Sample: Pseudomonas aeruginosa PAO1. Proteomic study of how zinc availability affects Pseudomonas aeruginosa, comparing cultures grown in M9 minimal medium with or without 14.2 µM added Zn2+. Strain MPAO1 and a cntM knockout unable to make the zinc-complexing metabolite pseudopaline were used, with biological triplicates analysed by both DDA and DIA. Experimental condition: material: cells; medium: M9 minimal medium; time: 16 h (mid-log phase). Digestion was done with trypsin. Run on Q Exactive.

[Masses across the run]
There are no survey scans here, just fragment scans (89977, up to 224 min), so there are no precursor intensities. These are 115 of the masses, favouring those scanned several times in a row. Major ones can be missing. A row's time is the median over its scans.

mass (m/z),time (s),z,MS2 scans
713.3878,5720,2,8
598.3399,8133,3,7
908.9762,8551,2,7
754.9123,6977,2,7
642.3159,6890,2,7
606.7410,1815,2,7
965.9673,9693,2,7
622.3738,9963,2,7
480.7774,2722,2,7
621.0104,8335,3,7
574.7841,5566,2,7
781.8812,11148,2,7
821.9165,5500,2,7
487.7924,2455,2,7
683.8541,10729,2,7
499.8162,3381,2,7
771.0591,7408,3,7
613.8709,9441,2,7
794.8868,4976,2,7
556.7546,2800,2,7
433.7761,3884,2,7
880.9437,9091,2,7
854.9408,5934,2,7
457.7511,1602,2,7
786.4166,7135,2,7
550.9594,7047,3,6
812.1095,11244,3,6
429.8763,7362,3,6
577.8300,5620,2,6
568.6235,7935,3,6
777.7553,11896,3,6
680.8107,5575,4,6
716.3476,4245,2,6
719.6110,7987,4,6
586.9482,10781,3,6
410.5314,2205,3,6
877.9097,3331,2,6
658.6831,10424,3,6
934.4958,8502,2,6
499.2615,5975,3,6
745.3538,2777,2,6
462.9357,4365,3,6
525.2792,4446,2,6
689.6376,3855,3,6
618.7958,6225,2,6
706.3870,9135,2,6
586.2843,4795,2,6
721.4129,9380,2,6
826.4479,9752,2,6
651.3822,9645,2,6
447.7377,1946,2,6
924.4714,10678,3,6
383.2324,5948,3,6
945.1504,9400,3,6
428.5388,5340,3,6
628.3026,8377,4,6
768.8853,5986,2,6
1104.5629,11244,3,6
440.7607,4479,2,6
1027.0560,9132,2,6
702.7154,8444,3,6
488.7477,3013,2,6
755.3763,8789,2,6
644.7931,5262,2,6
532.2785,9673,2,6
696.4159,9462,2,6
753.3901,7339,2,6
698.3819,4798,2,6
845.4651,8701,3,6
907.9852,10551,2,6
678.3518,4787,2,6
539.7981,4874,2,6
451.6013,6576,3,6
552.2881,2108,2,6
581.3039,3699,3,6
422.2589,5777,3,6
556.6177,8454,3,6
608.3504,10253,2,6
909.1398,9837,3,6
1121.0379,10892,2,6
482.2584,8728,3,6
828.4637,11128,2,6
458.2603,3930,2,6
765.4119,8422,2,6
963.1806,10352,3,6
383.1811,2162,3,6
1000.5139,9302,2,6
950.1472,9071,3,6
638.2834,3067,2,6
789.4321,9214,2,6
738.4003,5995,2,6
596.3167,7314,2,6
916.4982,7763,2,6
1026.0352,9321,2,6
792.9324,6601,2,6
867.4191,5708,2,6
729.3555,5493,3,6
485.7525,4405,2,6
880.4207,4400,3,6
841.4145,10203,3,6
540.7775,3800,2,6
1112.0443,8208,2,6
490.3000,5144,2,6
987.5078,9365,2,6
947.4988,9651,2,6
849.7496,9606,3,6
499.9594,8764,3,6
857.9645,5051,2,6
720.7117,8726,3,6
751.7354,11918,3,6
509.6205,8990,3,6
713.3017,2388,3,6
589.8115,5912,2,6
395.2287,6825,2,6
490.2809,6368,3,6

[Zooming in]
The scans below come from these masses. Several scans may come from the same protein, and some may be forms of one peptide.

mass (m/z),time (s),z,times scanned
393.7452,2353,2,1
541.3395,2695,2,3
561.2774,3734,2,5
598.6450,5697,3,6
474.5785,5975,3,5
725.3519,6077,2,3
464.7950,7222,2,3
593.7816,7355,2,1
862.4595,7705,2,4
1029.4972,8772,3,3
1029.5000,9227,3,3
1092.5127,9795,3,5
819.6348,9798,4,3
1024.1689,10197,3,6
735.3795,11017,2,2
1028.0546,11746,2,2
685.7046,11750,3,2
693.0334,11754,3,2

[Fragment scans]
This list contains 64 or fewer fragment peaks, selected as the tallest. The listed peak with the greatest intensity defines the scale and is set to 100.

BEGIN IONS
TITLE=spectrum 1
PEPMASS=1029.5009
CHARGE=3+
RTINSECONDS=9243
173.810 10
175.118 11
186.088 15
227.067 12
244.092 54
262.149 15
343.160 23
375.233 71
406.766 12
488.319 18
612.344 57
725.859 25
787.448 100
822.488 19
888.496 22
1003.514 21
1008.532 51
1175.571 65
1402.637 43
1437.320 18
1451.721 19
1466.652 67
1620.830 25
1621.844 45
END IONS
Ion assignments:
- y1, 175.118
- y2, 262.149
- y3, 375.233
- y4, 488.319
- y7, 787.448
- y8, 888.496
- y9, 1003.514
- y11, 1175.571
- y14, 1466.652
- b2, 244.092
- b3, 343.160
- b5, 612.344
- b7, 822.488
- b9, 1008.532
- b13++, 725.859
- b15, 1620.830
- b2-NH3, 227.067
- int QG, 186.088
- b15 M+1, 1621.844
Peptide: DQVLRPLGEQGQEAVGSM[Oxidation]GDDTPMAILSR - very strong, 99%
Source protein: Glutamate synthase [NADPH] large chain (gltB, Q9HUD5)

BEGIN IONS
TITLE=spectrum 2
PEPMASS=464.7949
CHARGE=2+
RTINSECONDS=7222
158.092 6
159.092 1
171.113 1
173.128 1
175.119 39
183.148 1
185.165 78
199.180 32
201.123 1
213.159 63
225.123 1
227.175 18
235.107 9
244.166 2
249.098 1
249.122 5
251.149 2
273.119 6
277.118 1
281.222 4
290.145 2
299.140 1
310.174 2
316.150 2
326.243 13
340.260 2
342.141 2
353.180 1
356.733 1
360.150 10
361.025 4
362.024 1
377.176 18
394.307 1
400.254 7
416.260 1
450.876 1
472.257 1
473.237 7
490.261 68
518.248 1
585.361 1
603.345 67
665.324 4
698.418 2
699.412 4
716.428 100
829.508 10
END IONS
Ion assignments:
- y1, 175.119
- y2, 290.145
- y3, 377.176
- y4, 490.261
- y5, 603.345
- y6, 716.428
- y7, 829.508
- b2, 213.159
- b3, 326.243
- y1-NH3, 158.092
- y2-NH3, 273.119
- y3-NH3, 360.150
- y4-NH3, 473.237
- y6-H2O, 698.418
- a2, 185.165
- int LS-CO, 173.128
- int LL-CO, 199.180
- int LS, 201.123
- int LL, 227.175
- int LSD, 316.150
- int LLI, 340.260
Peptide: VLLILSDR - very strong, 99%
Source protein: Glutamate synthase [NADPH] large chain (gltB, Q9HUD5)

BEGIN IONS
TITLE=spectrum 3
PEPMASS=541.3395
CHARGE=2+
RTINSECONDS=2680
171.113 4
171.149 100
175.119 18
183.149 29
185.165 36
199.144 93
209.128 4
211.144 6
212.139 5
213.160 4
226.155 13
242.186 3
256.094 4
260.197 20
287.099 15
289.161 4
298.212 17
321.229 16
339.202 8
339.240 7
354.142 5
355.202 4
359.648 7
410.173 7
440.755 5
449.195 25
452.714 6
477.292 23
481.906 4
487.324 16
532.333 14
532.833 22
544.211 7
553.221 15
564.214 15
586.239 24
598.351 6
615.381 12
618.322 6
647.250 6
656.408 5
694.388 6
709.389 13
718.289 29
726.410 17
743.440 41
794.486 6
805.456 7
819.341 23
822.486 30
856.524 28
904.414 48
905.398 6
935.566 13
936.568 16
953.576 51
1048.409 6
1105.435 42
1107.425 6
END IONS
Ion assignments:
- y2, 260.197
- y5, 487.324
- y6, 615.381
- y7, 743.440
- y8, 856.524
- y9, 953.576
- y9++, 477.292
- b2, 226.155
- b3, 339.240
- b7++, 355.202
- b8, 822.486
- b9, 935.566
- y2-H2O, 242.186
- y6-NH3, 598.351
- y7-NH3, 726.410
- b2-NH3, 209.128
- b3-H2O, 321.229
- b8-NH3, 805.456
- a8, 794.486
- precursor-H2O++, 532.333
- int PIQ, 339.202
Peptide: KPIQQGGLLK - very strong, 99%
Source protein: Glutamate synthase [NADPH] large chain (gltB, Q9HUD5)

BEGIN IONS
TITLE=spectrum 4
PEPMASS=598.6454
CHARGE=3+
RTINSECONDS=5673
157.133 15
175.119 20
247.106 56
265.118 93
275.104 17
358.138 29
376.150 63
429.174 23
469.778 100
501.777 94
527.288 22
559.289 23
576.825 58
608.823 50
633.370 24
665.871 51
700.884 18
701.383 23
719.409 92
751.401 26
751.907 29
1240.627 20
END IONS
Ion assignments:
- y1, 175.119
- y8++, 501.777
- y9++, 559.289
- y10++, 608.823
- y12++, 700.884
- y13++, 751.401
- y8-CH4SO++, 469.778
- y9-CH4SO++, 527.288
- y10-CH4SO++, 576.825
- y13-CH4SO++, 719.409
- b2-H2O, 275.104
- b3-H2O, 376.150
- a2, 265.118
- y12++ M+1, 701.383
- y13++ M+1, 751.907
Peptide: EYTALVDQRPVSM[Oxidation]IR - strong, 90%
Source protein: Glutamate synthase [NADPH] large chain (gltB, Q9HUD5)

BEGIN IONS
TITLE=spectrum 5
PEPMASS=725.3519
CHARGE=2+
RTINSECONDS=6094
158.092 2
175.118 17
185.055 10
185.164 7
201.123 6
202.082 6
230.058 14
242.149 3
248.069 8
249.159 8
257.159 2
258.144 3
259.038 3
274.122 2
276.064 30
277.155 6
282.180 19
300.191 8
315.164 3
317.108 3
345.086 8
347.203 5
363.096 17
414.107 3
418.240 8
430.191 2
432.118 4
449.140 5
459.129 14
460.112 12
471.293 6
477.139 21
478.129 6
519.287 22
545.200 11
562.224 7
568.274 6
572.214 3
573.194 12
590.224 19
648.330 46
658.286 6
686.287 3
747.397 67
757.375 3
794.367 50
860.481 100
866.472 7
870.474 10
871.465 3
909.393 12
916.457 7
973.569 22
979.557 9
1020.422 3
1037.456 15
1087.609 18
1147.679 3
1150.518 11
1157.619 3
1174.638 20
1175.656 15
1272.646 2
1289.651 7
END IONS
Ion assignments:
- y1, 175.118
- y3, 347.203
- y4, 418.240
- y5, 519.287
- y6, 648.330
- y7, 747.397
- y8, 860.481
- y9, 973.569
- y10, 1087.609
- y11, 1174.638
- b2, 276.064
- b3, 363.096
- b4, 477.139
- b5, 590.224
- y1-NH3, 158.092
- y11-NH3, 1157.619
- y12-NH3, 1272.646
- b3-H2O, 345.086
- b4-H2O, 459.129
- b4-NH3, 460.112
- b5-H2O, 572.214
- b5-NH3, 573.194
- a2, 248.069
- a5, 562.224
- int SN, 202.082
- int SNI, 315.164
- int DSN, 317.108
- int DSNI, 430.191
Peptide: C[Carbamidomethyl]DSNILVETATAR - very strong, 99%
Source protein: Glutamate synthase [NADPH] large chain (gltB, Q9HUD5)

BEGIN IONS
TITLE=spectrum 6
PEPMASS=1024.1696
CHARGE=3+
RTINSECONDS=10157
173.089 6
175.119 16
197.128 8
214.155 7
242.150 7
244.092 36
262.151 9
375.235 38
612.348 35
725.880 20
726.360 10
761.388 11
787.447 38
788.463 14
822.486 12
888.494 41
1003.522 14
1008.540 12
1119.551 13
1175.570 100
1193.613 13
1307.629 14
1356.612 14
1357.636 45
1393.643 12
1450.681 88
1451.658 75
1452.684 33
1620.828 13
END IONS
Relative to scan 1, this peptide measures about 15.99 Da lighter. The peaks in common include that scan's b15, y1, y2, y3, y7, y8, y9 and y11.
Ion assignments:
- y1, 175.119
- y2, 262.151
- y3, 375.235
- y7, 787.447
- y8, 888.494
- y9, 1003.522
- y11, 1175.570
- y13, 1393.643
- b2, 244.092
- b5, 612.348
- b7, 822.486
- b9, 1008.540
- b11, 1193.613
- b14++, 761.388
- b15, 1620.828
Peptide: DQVLRPLGEQGQEAVGSMGDDTPMAILSR - very strong, 99%
Source protein: Glutamate synthase [NADPH] large chain (gltB, Q9HUD5)

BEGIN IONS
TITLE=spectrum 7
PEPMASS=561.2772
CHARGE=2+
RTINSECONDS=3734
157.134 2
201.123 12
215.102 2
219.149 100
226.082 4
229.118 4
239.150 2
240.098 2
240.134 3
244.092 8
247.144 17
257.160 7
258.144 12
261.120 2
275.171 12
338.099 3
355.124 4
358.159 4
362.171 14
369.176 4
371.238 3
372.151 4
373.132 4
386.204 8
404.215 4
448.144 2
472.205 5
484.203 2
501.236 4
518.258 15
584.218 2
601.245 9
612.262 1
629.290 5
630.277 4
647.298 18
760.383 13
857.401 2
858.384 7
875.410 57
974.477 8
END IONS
Ion assignments:
- y2, 275.171
- y3, 404.215
- y4, 518.258
- y5, 647.298
- y6, 760.383
- y7, 875.410
- y8, 974.477
- b2, 247.144
- b3, 362.171
- y2-H2O, 257.160
- y2-NH3, 258.144
- y3-H2O, 386.204
- y5-H2O, 629.290
- y5-NH3, 630.277
- y7-H2O, 857.401
- y7-NH3, 858.384
- a2, 219.149
- int DI-CO, 201.123
- int VD, 215.102
- int EN-H2O, 226.082
- int DI, 229.118
- int EN, 244.092
- int DIE, 358.159
- int NEQ, 372.151
- int DIEN, 472.205
Peptide: FVDIENEQK - very strong, 99%
Source protein: Glutamate synthase [NADPH] large chain (gltB, Q9HUD5)

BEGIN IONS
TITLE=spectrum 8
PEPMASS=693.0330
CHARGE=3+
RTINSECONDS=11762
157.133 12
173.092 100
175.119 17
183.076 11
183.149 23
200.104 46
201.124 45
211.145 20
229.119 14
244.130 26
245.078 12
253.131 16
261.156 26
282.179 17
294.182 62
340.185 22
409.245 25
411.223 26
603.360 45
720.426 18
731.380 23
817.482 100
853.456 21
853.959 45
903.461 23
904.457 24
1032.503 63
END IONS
Ion assignments:
- y2, 294.182
- y6, 720.426
- y7, 817.482
- y7++, 409.245
- y15++, 853.456
- b2, 173.092
- b3, 244.130
- b9, 903.461
- b10, 1032.503
- int PL-CO, 183.149
- int AQ, 200.104
- int EV-CO, 201.124
- int PL, 211.145
- int EV, 229.119
- int PLA, 282.179
- int EPL, 340.185
- int PLEA, 411.223
- b9 M+1, 904.457
Peptide: TAAQPLALDEVEPLEAIFK, carrying a sodium ion in place of a proton (+21.982 Da) at an undetermined site - weak, 40%
Source protein: Glutamate synthase [NADPH] large chain (gltB, Q9HUD5), if the peptide is right

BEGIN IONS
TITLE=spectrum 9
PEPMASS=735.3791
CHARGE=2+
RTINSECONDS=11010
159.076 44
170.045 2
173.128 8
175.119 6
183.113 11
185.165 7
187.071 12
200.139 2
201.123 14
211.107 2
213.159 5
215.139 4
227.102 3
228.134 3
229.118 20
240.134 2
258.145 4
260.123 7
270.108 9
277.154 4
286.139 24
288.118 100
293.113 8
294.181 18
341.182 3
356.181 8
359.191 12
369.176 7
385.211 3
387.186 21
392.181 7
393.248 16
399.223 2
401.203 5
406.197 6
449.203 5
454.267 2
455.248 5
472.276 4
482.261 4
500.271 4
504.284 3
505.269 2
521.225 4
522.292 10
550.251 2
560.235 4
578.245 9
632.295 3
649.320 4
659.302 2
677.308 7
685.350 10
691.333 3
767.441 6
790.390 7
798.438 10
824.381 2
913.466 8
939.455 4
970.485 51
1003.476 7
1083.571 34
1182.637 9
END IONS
Ion assignments:
- y2, 294.181
- y3, 393.248
- y4, 522.292
- y5, 685.350
- y6, 798.438
- y7, 913.466
- y8, 970.485
- y9, 1083.571
- y10, 1182.637
- b2, 159.076
- b3, 288.118
- b4, 387.186
- b5, 500.271
- y2-NH3, 277.154
- y4-H2O, 504.284
- y4-NH3, 505.269
- b3-H2O, 270.108
- b4-H2O, 369.176
- b5-H2O, 482.261
- a3, 260.123
- a4, 359.191
- a5, 472.276
- int VL-CO, 185.165
- int GE, 187.071
- int EV-CO, 201.123
- int EV-H2O, 211.107
- int VL, 213.159
- int EV, 229.118
- int GEV, 286.139
- int YE, 293.113
- int VLGD, 385.211
- int DLY, 392.181
- int GEVL, 399.223
- int LYE, 406.197
- int GDLY, 449.203
- int DLYE, 521.225
Peptide: TGEVLGDLYEVFK - very strong, 99%
Source protein: Glutamate synthase [NADPH] large chain (gltB, Q9HUD5)

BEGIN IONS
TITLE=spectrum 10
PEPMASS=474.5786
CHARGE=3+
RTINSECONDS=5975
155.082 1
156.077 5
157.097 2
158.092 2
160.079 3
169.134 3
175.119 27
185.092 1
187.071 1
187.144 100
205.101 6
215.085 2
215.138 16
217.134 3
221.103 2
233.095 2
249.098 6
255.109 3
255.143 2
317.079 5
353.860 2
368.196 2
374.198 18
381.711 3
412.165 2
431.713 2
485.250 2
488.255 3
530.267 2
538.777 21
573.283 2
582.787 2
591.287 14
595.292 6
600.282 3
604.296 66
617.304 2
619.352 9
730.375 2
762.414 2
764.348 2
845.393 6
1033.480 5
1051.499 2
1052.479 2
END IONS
Ion assignments:
- y1, 175.119
- y5, 591.287
- y6++, 374.198
- y7++, 431.713
- y8++, 488.255
- y9++, 538.777
- y10++, 604.296
- b2, 215.138
- y1-NH3, 158.092
- y7-NH3, 845.393
- y9-NH3++, 530.267
- y10-H2O++, 595.292
- a2, 187.144
- int PG, 155.082
- int MT-CO, 205.101
- int MT-H2O, 215.085
- int MT, 233.095
Peptide: TIMTLDRPGFDR - very strong, 99%
Source protein: Glutamate synthase [NADPH] large chain (gltB, Q9HUD5)

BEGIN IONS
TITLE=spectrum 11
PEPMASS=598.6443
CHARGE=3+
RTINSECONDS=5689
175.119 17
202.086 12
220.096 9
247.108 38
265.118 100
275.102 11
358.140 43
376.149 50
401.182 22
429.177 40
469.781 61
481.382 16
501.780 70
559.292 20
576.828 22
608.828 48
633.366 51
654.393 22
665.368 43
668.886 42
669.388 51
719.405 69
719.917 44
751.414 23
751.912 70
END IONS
Same precursor as scan 4 and at about the same time. The peaks in common include scan 4's y1, y8++, y9++, y10++ and y13++.
Ion assignments:
- y1, 175.119
- y8++, 501.780
- y9++, 559.292
- y10++, 608.828
- y11++, 665.368
- y13++, 751.414
- y6-CH4SO, 654.393
- y8-CH4SO++, 469.781
- y10-CH4SO++, 576.828
- y11-CH4SO++, 633.366
- b2-H2O, 275.102
- b3-H2O, 376.149
- a2, 265.118
Peptide: EYTALVDQRPVSM[Oxidation]IR - strong, 90%
Source protein: Glutamate synthase [NADPH] large chain (gltB, Q9HUD5)

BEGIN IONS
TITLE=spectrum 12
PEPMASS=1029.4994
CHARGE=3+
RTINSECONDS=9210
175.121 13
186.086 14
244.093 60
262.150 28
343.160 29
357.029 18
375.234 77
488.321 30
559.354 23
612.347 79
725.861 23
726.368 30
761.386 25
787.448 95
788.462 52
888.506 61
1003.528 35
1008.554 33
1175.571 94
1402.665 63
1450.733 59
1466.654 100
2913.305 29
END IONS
The same precursor as scan 1. Shared peaks include that scan's y2, y3, y4, y7, y8, y9, y11 and y14.
Ion assignments:
- y1, 175.121
- y2, 262.150
- y3, 375.234
- y4, 488.321
- y5, 559.354
- y7, 787.448
- y8, 888.506
- y9, 1003.528
- y11, 1175.571
- y14, 1466.654
- b2, 244.093
- b3, 343.160
- b5, 612.347
- b9, 1008.554
- b13, 1450.733
- b13++, 725.861
- b14++, 761.386
- y14-CH4SO, 1402.665
- int QG, 186.086
- b13++ M+1, 726.368
Peptide: DQVLRPLGEQGQEAVGSM[Oxidation]GDDTPMAILSR - very strong, 99%
Source protein: Glutamate synthase [NADPH] large chain (gltB, Q9HUD5)

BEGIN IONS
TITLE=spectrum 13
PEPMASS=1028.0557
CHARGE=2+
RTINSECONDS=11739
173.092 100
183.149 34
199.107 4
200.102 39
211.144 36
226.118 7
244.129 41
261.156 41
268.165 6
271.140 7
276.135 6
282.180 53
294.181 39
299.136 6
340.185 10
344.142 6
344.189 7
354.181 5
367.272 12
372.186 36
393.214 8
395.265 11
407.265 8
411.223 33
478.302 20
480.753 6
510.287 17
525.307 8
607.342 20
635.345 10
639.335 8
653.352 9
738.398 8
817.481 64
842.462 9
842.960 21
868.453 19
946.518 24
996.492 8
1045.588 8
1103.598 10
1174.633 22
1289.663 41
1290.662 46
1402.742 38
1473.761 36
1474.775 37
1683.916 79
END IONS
Ion assignments:
- y2, 294.181
- y3, 407.265
- y4, 478.302
- y5, 607.342
- y7, 817.481
- y8, 946.518
- y9, 1045.588
- y10, 1174.633
- y11, 1289.663
- y12, 1402.742
- y15, 1683.916
- y15++, 842.462
- b2, 173.092
- b3, 244.129
- b4, 372.186
- b3-H2O, 226.118
- b4-H2O, 354.181
- b7-H2O, 635.345
- int PL-CO, 183.149
- int AQ, 200.102
- int PL, 211.144
- int AAQ, 271.140
- int PLA, 282.180
- int EPL, 340.185
- int DEV, 344.142
- int PLAL, 395.265
- int PLEA, 411.223
- int PLALD, 510.287
- int PLALDE, 639.335
- y11 M+1, 1290.662
Peptide: TAAQPLALDEVEPLEAIFK - very strong, 99%
Source protein: Glutamate synthase [NADPH] large chain (gltB, Q9HUD5)

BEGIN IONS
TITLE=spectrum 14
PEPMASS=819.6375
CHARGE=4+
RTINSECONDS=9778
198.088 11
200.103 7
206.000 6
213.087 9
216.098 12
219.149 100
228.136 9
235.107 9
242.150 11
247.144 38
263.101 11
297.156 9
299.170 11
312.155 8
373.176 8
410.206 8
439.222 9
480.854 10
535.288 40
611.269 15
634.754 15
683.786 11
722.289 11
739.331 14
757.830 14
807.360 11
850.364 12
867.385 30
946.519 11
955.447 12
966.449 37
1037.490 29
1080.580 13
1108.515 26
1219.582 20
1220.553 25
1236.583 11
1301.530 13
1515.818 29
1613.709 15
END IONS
Ion assignments:
- y3, 439.222
- y5, 611.269
- y6, 739.331
- y7, 867.385
- y8, 966.449
- y9, 1037.490
- y10, 1108.515
- y11, 1236.583
- b2, 247.144
- b3, 410.206
- y6-NH3, 722.289
- y7-NH3, 850.364
- y11-NH3, 1219.582
- a2, 219.149
- int NT-H2O, 198.088
- int QA, 200.103
- int PD, 213.087
- int NT, 216.098
- int VQ, 228.136
- int AY, 235.107
- int LQ, 242.150
- int AVQ, 299.170
- int PDV, 312.155
Peptide: FVYGGEYHAYNPDVVNTLQAAVQQGDYEK - strong, 90%
Source protein: Glutamate synthase [NADPH] large chain (gltB, Q9HUD5)

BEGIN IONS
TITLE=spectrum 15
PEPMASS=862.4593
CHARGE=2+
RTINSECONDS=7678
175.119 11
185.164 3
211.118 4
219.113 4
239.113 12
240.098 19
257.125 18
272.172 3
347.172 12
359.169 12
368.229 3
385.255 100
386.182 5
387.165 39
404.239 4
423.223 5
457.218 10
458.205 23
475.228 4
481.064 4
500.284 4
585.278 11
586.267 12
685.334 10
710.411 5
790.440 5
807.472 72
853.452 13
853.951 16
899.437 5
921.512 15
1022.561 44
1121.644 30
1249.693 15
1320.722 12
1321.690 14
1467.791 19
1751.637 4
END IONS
Ion assignments:
- y1, 175.119
- y3, 385.255
- y4, 500.284
- y6, 710.411
- y7, 807.472
- y7++, 404.239
- y8, 921.512
- y9, 1022.561
- y10, 1121.644
- y11, 1249.693
- y12, 1320.722
- y13, 1467.791
- b2, 257.125
- b4, 475.228
- y3-NH3, 368.229
- y7-NH3, 790.440
- b2-H2O, 239.113
- b2-NH3, 240.098
- b3-H2O, 386.182
- b3-NH3, 387.165
- b4-H2O, 457.218
- b4-NH3, 458.205
- b5-H2O, 585.278
- b5-NH3, 586.267
- b6-NH3, 685.334
- b8-H2O, 899.437
- precursor-H2O++, 853.452
- precursor-NH3++, 853.951
- int FA, 219.113
- int QFA, 347.172
- int PPID, 423.223
Peptide: QQFAQVTNPPIDPLR - very strong, 99%
Source protein: Glutamate synthase [NADPH] large chain (gltB, Q9HUD5)

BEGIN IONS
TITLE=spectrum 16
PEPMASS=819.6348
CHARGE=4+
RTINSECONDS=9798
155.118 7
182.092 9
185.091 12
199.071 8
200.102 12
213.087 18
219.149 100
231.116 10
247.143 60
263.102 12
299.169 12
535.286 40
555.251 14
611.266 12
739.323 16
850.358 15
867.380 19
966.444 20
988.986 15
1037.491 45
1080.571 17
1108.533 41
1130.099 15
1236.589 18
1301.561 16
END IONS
Same precursor as scan 14 and at about the same time. Recurring here: scan 14's b2, y5, y6, y7, y8, y9, y10 and y11.
Ion assignments:
- y5, 611.266
- y6, 739.323
- y7, 867.380
- y8, 966.444
- y9, 1037.491
- y10, 1108.533
- y11, 1236.589
- b2, 247.143
- b11, 1301.561
- y7-NH3, 850.358
- a2, 219.149
- int PD-CO, 185.091
- int QA, 200.102
- int PD, 213.087
- int AVQ, 299.169
Peptide: FVYGGEYHAYNPDVVNTLQAAVQQGDYEK - strong, 90%
Source protein: Glutamate synthase [NADPH] large chain (gltB, Q9HUD5)

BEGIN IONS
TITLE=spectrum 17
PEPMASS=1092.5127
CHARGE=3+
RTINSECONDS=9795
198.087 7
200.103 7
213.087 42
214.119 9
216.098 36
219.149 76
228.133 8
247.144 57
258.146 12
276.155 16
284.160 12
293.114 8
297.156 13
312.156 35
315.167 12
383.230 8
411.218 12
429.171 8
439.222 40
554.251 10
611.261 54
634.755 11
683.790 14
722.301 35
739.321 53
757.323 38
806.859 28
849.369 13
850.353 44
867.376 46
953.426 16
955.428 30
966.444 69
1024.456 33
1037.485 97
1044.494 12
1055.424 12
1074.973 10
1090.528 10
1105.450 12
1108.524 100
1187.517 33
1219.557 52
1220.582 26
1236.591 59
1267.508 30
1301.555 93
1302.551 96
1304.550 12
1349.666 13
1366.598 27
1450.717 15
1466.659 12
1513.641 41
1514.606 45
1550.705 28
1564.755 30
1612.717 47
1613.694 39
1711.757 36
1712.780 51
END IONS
Same neutral mass as scan 14, in a different charge state and at about the same time. Recurring here: that scan's y3, y5, y6, y7, y8, y9, y10 and y11.
Ion assignments:
- y2, 276.155
- y3, 439.222
- y4, 554.251
- y5, 611.261
- y6, 739.321
- y7, 867.376
- y8, 966.444
- y9, 1037.485
- y10, 1108.524
- y11, 1236.591
- y12, 1349.666
- y13, 1450.717
- y14, 1564.755
- b2, 247.144
- b8, 953.426
- b9, 1024.456
- b10, 1187.517
- b11, 1301.555
- b13, 1513.641
- b13++, 757.323
- b14, 1612.717
- b14++, 806.859
- b15, 1711.757
- y2-H2O, 258.146
- y6-NH3, 722.301
- y7-H2O, 849.369
- y7-NH3, 850.353
- y10-H2O, 1090.528
- y11-NH3, 1219.557
- b17-NH3++, 955.428
- a2, 219.149
- int NT-H2O, 198.087
- int QA, 200.103
- int PD, 213.087
- int VN, 214.119
- int NT, 216.098
- int VQ, 228.133
- int EY, 293.114
- int VNT-H2O, 297.156
- int PDV, 312.156
- int VNT, 315.167
- int QQGD, 429.171
- b11 M+1, 1302.551
Peptide: FVYGGEYHAYNPDVVNTLQAAVQQGDYEK - very strong, 99%
Source protein: Glutamate synthase [NADPH] large chain (gltB, Q9HUD5)

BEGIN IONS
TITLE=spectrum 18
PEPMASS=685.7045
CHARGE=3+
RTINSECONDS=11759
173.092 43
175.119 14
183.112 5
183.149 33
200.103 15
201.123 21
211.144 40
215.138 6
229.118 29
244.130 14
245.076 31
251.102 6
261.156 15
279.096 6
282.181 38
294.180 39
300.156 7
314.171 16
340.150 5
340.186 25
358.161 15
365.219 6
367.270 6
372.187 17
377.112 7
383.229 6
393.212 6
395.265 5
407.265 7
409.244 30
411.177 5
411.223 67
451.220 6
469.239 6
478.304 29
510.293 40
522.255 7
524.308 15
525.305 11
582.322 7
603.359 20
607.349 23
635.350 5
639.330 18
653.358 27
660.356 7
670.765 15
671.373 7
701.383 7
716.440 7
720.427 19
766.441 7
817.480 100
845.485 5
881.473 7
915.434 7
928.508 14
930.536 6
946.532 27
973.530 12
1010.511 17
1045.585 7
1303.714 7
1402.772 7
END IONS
The same neutral mass as scan 13, in a different charge state and at about the same time. Recurring here: that scan's b4, y2, y3, y4, y5, y7, y8 and y9.
Ion assignments:
- y2, 294.180
- y3, 407.265
- y4, 478.304
- y5, 607.349
- y6, 720.427
- y7, 817.480
- y7++, 409.244
- y8, 946.532
- y9, 1045.585
- b2, 173.092
- b3, 244.130
- b4, 372.187
- b5, 469.239
- b6, 582.322
- b7, 653.358
- b8, 766.441
- b9, 881.473
- b10, 1010.511
- y8-H2O, 928.508
- b7-H2O, 635.350
- int PL-CO, 183.149
- int AQ, 200.103
- int LD-CO, 201.123
- int PL, 211.144
- int LD, 229.118
- int DE, 245.076
- int PLA, 282.181
- int ALD, 300.156
- int LEA, 314.171
- int LDE-H2O, 340.150
- int EPL, 340.186
- int LDE, 358.161
- int PLAL, 395.265
- int PLEA, 411.223
- int PLALD, 510.293
- int PLEAI, 524.308
- int PLALDE, 639.330
- int PLEAIF, 671.373
Peptide: TAAQPLALDEVEPLEAIFK - very strong, 99%
Source protein: Glutamate synthase [NADPH] large chain (gltB, Q9HUD5)

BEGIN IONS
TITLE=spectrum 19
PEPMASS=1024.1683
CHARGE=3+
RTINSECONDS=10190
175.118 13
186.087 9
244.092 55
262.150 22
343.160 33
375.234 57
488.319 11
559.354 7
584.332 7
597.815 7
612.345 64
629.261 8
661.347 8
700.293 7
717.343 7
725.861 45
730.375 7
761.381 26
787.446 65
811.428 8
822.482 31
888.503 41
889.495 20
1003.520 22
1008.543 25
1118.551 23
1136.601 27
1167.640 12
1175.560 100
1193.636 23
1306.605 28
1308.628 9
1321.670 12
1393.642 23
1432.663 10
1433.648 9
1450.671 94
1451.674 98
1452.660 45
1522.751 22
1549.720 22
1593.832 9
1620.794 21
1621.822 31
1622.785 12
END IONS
Same precursor as scan 6. The peaks in common include that scan's y1, y2, y3, y7, y8, y9, y11 and y13.
Ion assignments:
- y1, 175.118
- y2, 262.150
- y3, 375.234
- y4, 488.319
- y5, 559.354
- y7, 787.446
- y8, 888.503
- y9, 1003.520
- y10, 1118.551
- y11, 1175.560
- y12, 1306.605
- y13, 1393.642
- y14, 1450.671
- y15, 1549.720
- b2, 244.092
- b3, 343.160
- b5, 612.345
- b7, 822.482
- b9, 1008.543
- b10, 1136.601
- b11, 1193.636
- b12, 1321.670
- b12++, 661.347
- b13++, 725.861
- b14++, 761.381
- y14-H2O, 1432.663
- y14-NH3, 1433.648
- b13-NH3++, 717.343
- int QG, 186.087
- y14 M+1, 1451.674
Peptide: DQVLRPLGEQGQEAVGSMGDDTPMAILSR - very strong, 99%
Source protein: Glutamate synthase [NADPH] large chain (gltB, Q9HUD5)

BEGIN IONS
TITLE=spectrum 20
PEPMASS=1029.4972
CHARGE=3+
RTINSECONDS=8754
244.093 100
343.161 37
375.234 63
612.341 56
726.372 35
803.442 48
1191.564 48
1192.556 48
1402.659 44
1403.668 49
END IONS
Same precursor as scan 12, but 8 min earlier. A modification may sit on another residue here, which would move the fragments between the two sites. Recurring here: scan 12's b2, b3, b5 and y3.
Ion assignments:
- y3, 375.234
- y7, 803.442
- y11, 1191.564
- b2, 244.093
- b3, 343.161
- b5, 612.341
- y14-CH4SO, 1402.659
- y14-CH4SO M+1, 1403.668
Peptide: DQVLRPLGEQGQEAVGSMGDDTPM[Oxidation]AILSR - weak, 60%
Source protein: Glutamate synthase [NADPH] large chain (gltB, Q9HUD5), if the peptide is right

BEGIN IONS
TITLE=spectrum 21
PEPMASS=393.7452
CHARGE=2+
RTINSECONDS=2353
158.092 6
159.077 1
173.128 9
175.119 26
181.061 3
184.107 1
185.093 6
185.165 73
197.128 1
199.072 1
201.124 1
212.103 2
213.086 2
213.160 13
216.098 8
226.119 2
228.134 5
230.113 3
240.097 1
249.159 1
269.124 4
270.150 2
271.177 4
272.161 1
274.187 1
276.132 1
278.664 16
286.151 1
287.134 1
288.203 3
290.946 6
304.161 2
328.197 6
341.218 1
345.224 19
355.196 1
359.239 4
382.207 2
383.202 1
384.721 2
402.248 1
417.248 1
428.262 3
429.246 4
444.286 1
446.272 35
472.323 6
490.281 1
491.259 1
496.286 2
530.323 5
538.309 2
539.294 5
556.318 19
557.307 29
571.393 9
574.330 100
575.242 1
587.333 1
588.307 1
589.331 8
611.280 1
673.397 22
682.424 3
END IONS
Ion assignments:
- y1, 175.119
- y2, 288.203
- y3, 345.224
- y4, 446.272
- y5, 574.330
- y6, 673.397
- b2, 213.160
- b3, 341.218
- y1-NH3, 158.092
- y2-NH3, 271.177
- y3-NH3, 328.197
- y4-H2O, 428.262
- y4-NH3, 429.246
- y5-H2O, 556.318
- y5-NH3, 557.307
- y5-H2O++, 278.664
- a2, 185.165
- int TG, 159.077
- int QT-H2O, 212.103
- int VQ, 228.134
- int QT, 230.113
- int QTG-H2O, 269.124
- int TGL, 272.161
- int QTG, 287.134
Peptide: LVQTGLR - very strong, 99%
Source protein: Glutamate synthase [NADPH] large chain (gltB, Q9HUD5)

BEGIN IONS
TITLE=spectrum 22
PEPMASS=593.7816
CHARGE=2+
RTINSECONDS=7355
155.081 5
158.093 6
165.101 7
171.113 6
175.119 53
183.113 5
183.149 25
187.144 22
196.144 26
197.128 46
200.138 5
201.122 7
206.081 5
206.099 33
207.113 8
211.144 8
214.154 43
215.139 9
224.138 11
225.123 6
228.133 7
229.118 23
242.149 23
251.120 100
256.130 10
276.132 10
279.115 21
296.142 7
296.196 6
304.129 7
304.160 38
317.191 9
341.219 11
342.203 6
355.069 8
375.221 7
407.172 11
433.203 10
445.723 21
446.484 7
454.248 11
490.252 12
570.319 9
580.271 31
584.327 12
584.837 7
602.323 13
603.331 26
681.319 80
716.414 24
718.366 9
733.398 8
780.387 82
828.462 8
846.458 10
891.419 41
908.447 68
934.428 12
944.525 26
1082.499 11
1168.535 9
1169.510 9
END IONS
Ion assignments:
- y1, 175.119
- y2, 304.160
- y3, 433.203
- y4, 580.271
- y5, 681.319
- y6, 780.387
- y7, 908.447
- b2, 279.115
- b3, 407.172
- y1-NH3, 158.093
- y7-NH3, 891.419
- y7-H2O++, 445.723
- a2, 251.120
- int VT-H2O, 183.113
- int QV-CO, 200.138
- int VT, 201.122
- int QV, 228.133
- int FQ, 276.132
Peptide: MFQVTFEER - very strong, 99%
Source protein: Glutamate synthase [NADPH] large chain (gltB, Q9HUD5)
Probably co-isolated: QLVEIIDVEK [z=2] - b2 242.149, b3 341.219, y3 375.221, y4 490.252, y5 603.331, y6 716.414, y8 944.525

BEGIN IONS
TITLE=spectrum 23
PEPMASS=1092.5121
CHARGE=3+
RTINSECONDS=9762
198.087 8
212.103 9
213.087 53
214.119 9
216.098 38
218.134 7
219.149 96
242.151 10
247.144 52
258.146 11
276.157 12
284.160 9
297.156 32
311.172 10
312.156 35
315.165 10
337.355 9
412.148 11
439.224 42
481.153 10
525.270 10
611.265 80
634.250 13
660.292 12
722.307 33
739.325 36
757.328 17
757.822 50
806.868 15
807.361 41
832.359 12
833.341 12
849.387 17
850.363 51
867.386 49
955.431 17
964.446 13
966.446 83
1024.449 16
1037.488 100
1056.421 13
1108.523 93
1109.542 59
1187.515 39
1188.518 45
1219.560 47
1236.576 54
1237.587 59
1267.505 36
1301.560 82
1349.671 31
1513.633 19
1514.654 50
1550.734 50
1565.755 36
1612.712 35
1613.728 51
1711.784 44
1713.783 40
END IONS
Same precursor as scan 17. Shared peaks include scan 17's y5, y6, y7, y8, y9, y10, y11 and y12.
Ion assignments:
- y2, 276.157
- y3, 439.224
- y5, 611.265
- y6, 739.325
- y7, 867.386
- y8, 966.446
- y9, 1037.488
- y10, 1108.523
- y11, 1236.576
- y12, 1349.671
- b2, 247.144
- b9, 1024.449
- b10, 1187.515
- b11, 1301.560
- b13, 1513.633
- b13++, 757.328
- b14, 1612.712
- b14++, 806.868
- b15, 1711.784
- y2-H2O, 258.146
- y6-NH3, 722.307
- y7-H2O, 849.387
- y7-NH3, 850.363
- y11-NH3, 1219.560
- b17-NH3++, 955.431
- a2, 219.149
- int NT-H2O, 198.087
- int NP, 212.103
- int PD, 213.087
- int VN, 214.119
- int NT, 216.098
- int LQ, 242.151
- int VNT-H2O, 297.156
- int PDV, 312.156
- int VNT, 315.165
- int PDVVN, 525.270
- b10 M+1, 1188.518
- y11 M+1, 1237.587
- b14 M+1, 1613.728
Peptide: FVYGGEYHAYNPDVVNTLQAAVQQGDYEK - very strong, 99%
Source protein: Glutamate synthase [NADPH] large chain (gltB, Q9HUD5)

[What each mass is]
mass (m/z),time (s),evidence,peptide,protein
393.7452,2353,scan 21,LVQTGLR,gltB
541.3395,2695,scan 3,KPIQQGGLLK,gltB
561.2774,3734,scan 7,FVDIENEQK,gltB
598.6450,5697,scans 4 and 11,EYTALVDQRPVSM[Oxidation]IR,gltB
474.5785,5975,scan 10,TIMTLDRPGFDR,gltB
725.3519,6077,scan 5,C[Carbamidomethyl]DSNILVETATAR,gltB
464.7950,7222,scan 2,VLLILSDR,gltB
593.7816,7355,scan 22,MFQVTFEER,gltB
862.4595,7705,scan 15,QQFAQVTNPPIDPLR,gltB
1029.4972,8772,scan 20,DQVLRPLGEQGQEAVGSMGDDTPM[Oxidation]AILSR (uncertain),"gltB, if the peptide is right"
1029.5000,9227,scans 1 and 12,DQVLRPLGEQGQEAVGSM[Oxidation]GDDTPMAILSR,gltB
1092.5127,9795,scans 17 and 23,FVYGGEYHAYNPDVVNTLQAAVQQGDYEK,gltB
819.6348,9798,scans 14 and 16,FVYGGEYHAYNPDVVNTLQAAVQQGDYEK,gltB
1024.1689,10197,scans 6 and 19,DQVLRPLGEQGQEAVGSMGDDTPMAILSR,gltB
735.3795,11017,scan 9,TGEVLGDLYEVFK,gltB
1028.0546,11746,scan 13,TAAQPLALDEVEPLEAIFK,gltB
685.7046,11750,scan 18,TAAQPLALDEVEPLEAIFK,gltB
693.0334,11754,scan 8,"TAAQPLALDEVEPLEAIFK and a sodium ion in place of a proton (+21.982 Da), position not fixed by the fragments (only a guess)","gltB, if the peptide is right"

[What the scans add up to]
- Scans 1, 2, 3, 4, 5, 6, 7, 9, 10, 11, 12, 13, 14, 15, 16, 17, 18, 19, 21, 22 and 23: 13 peptides of Glutamate synthase [NADPH] large chain (gltB, Q9HUD5). These scans cover residues 460-497, 508-522, 564-575, 608-615, 637-656, 687-699, 756-764, 775-813, 816-830 and 837-855 of its 1481 residues. Scans 8 and 20 may belong here too.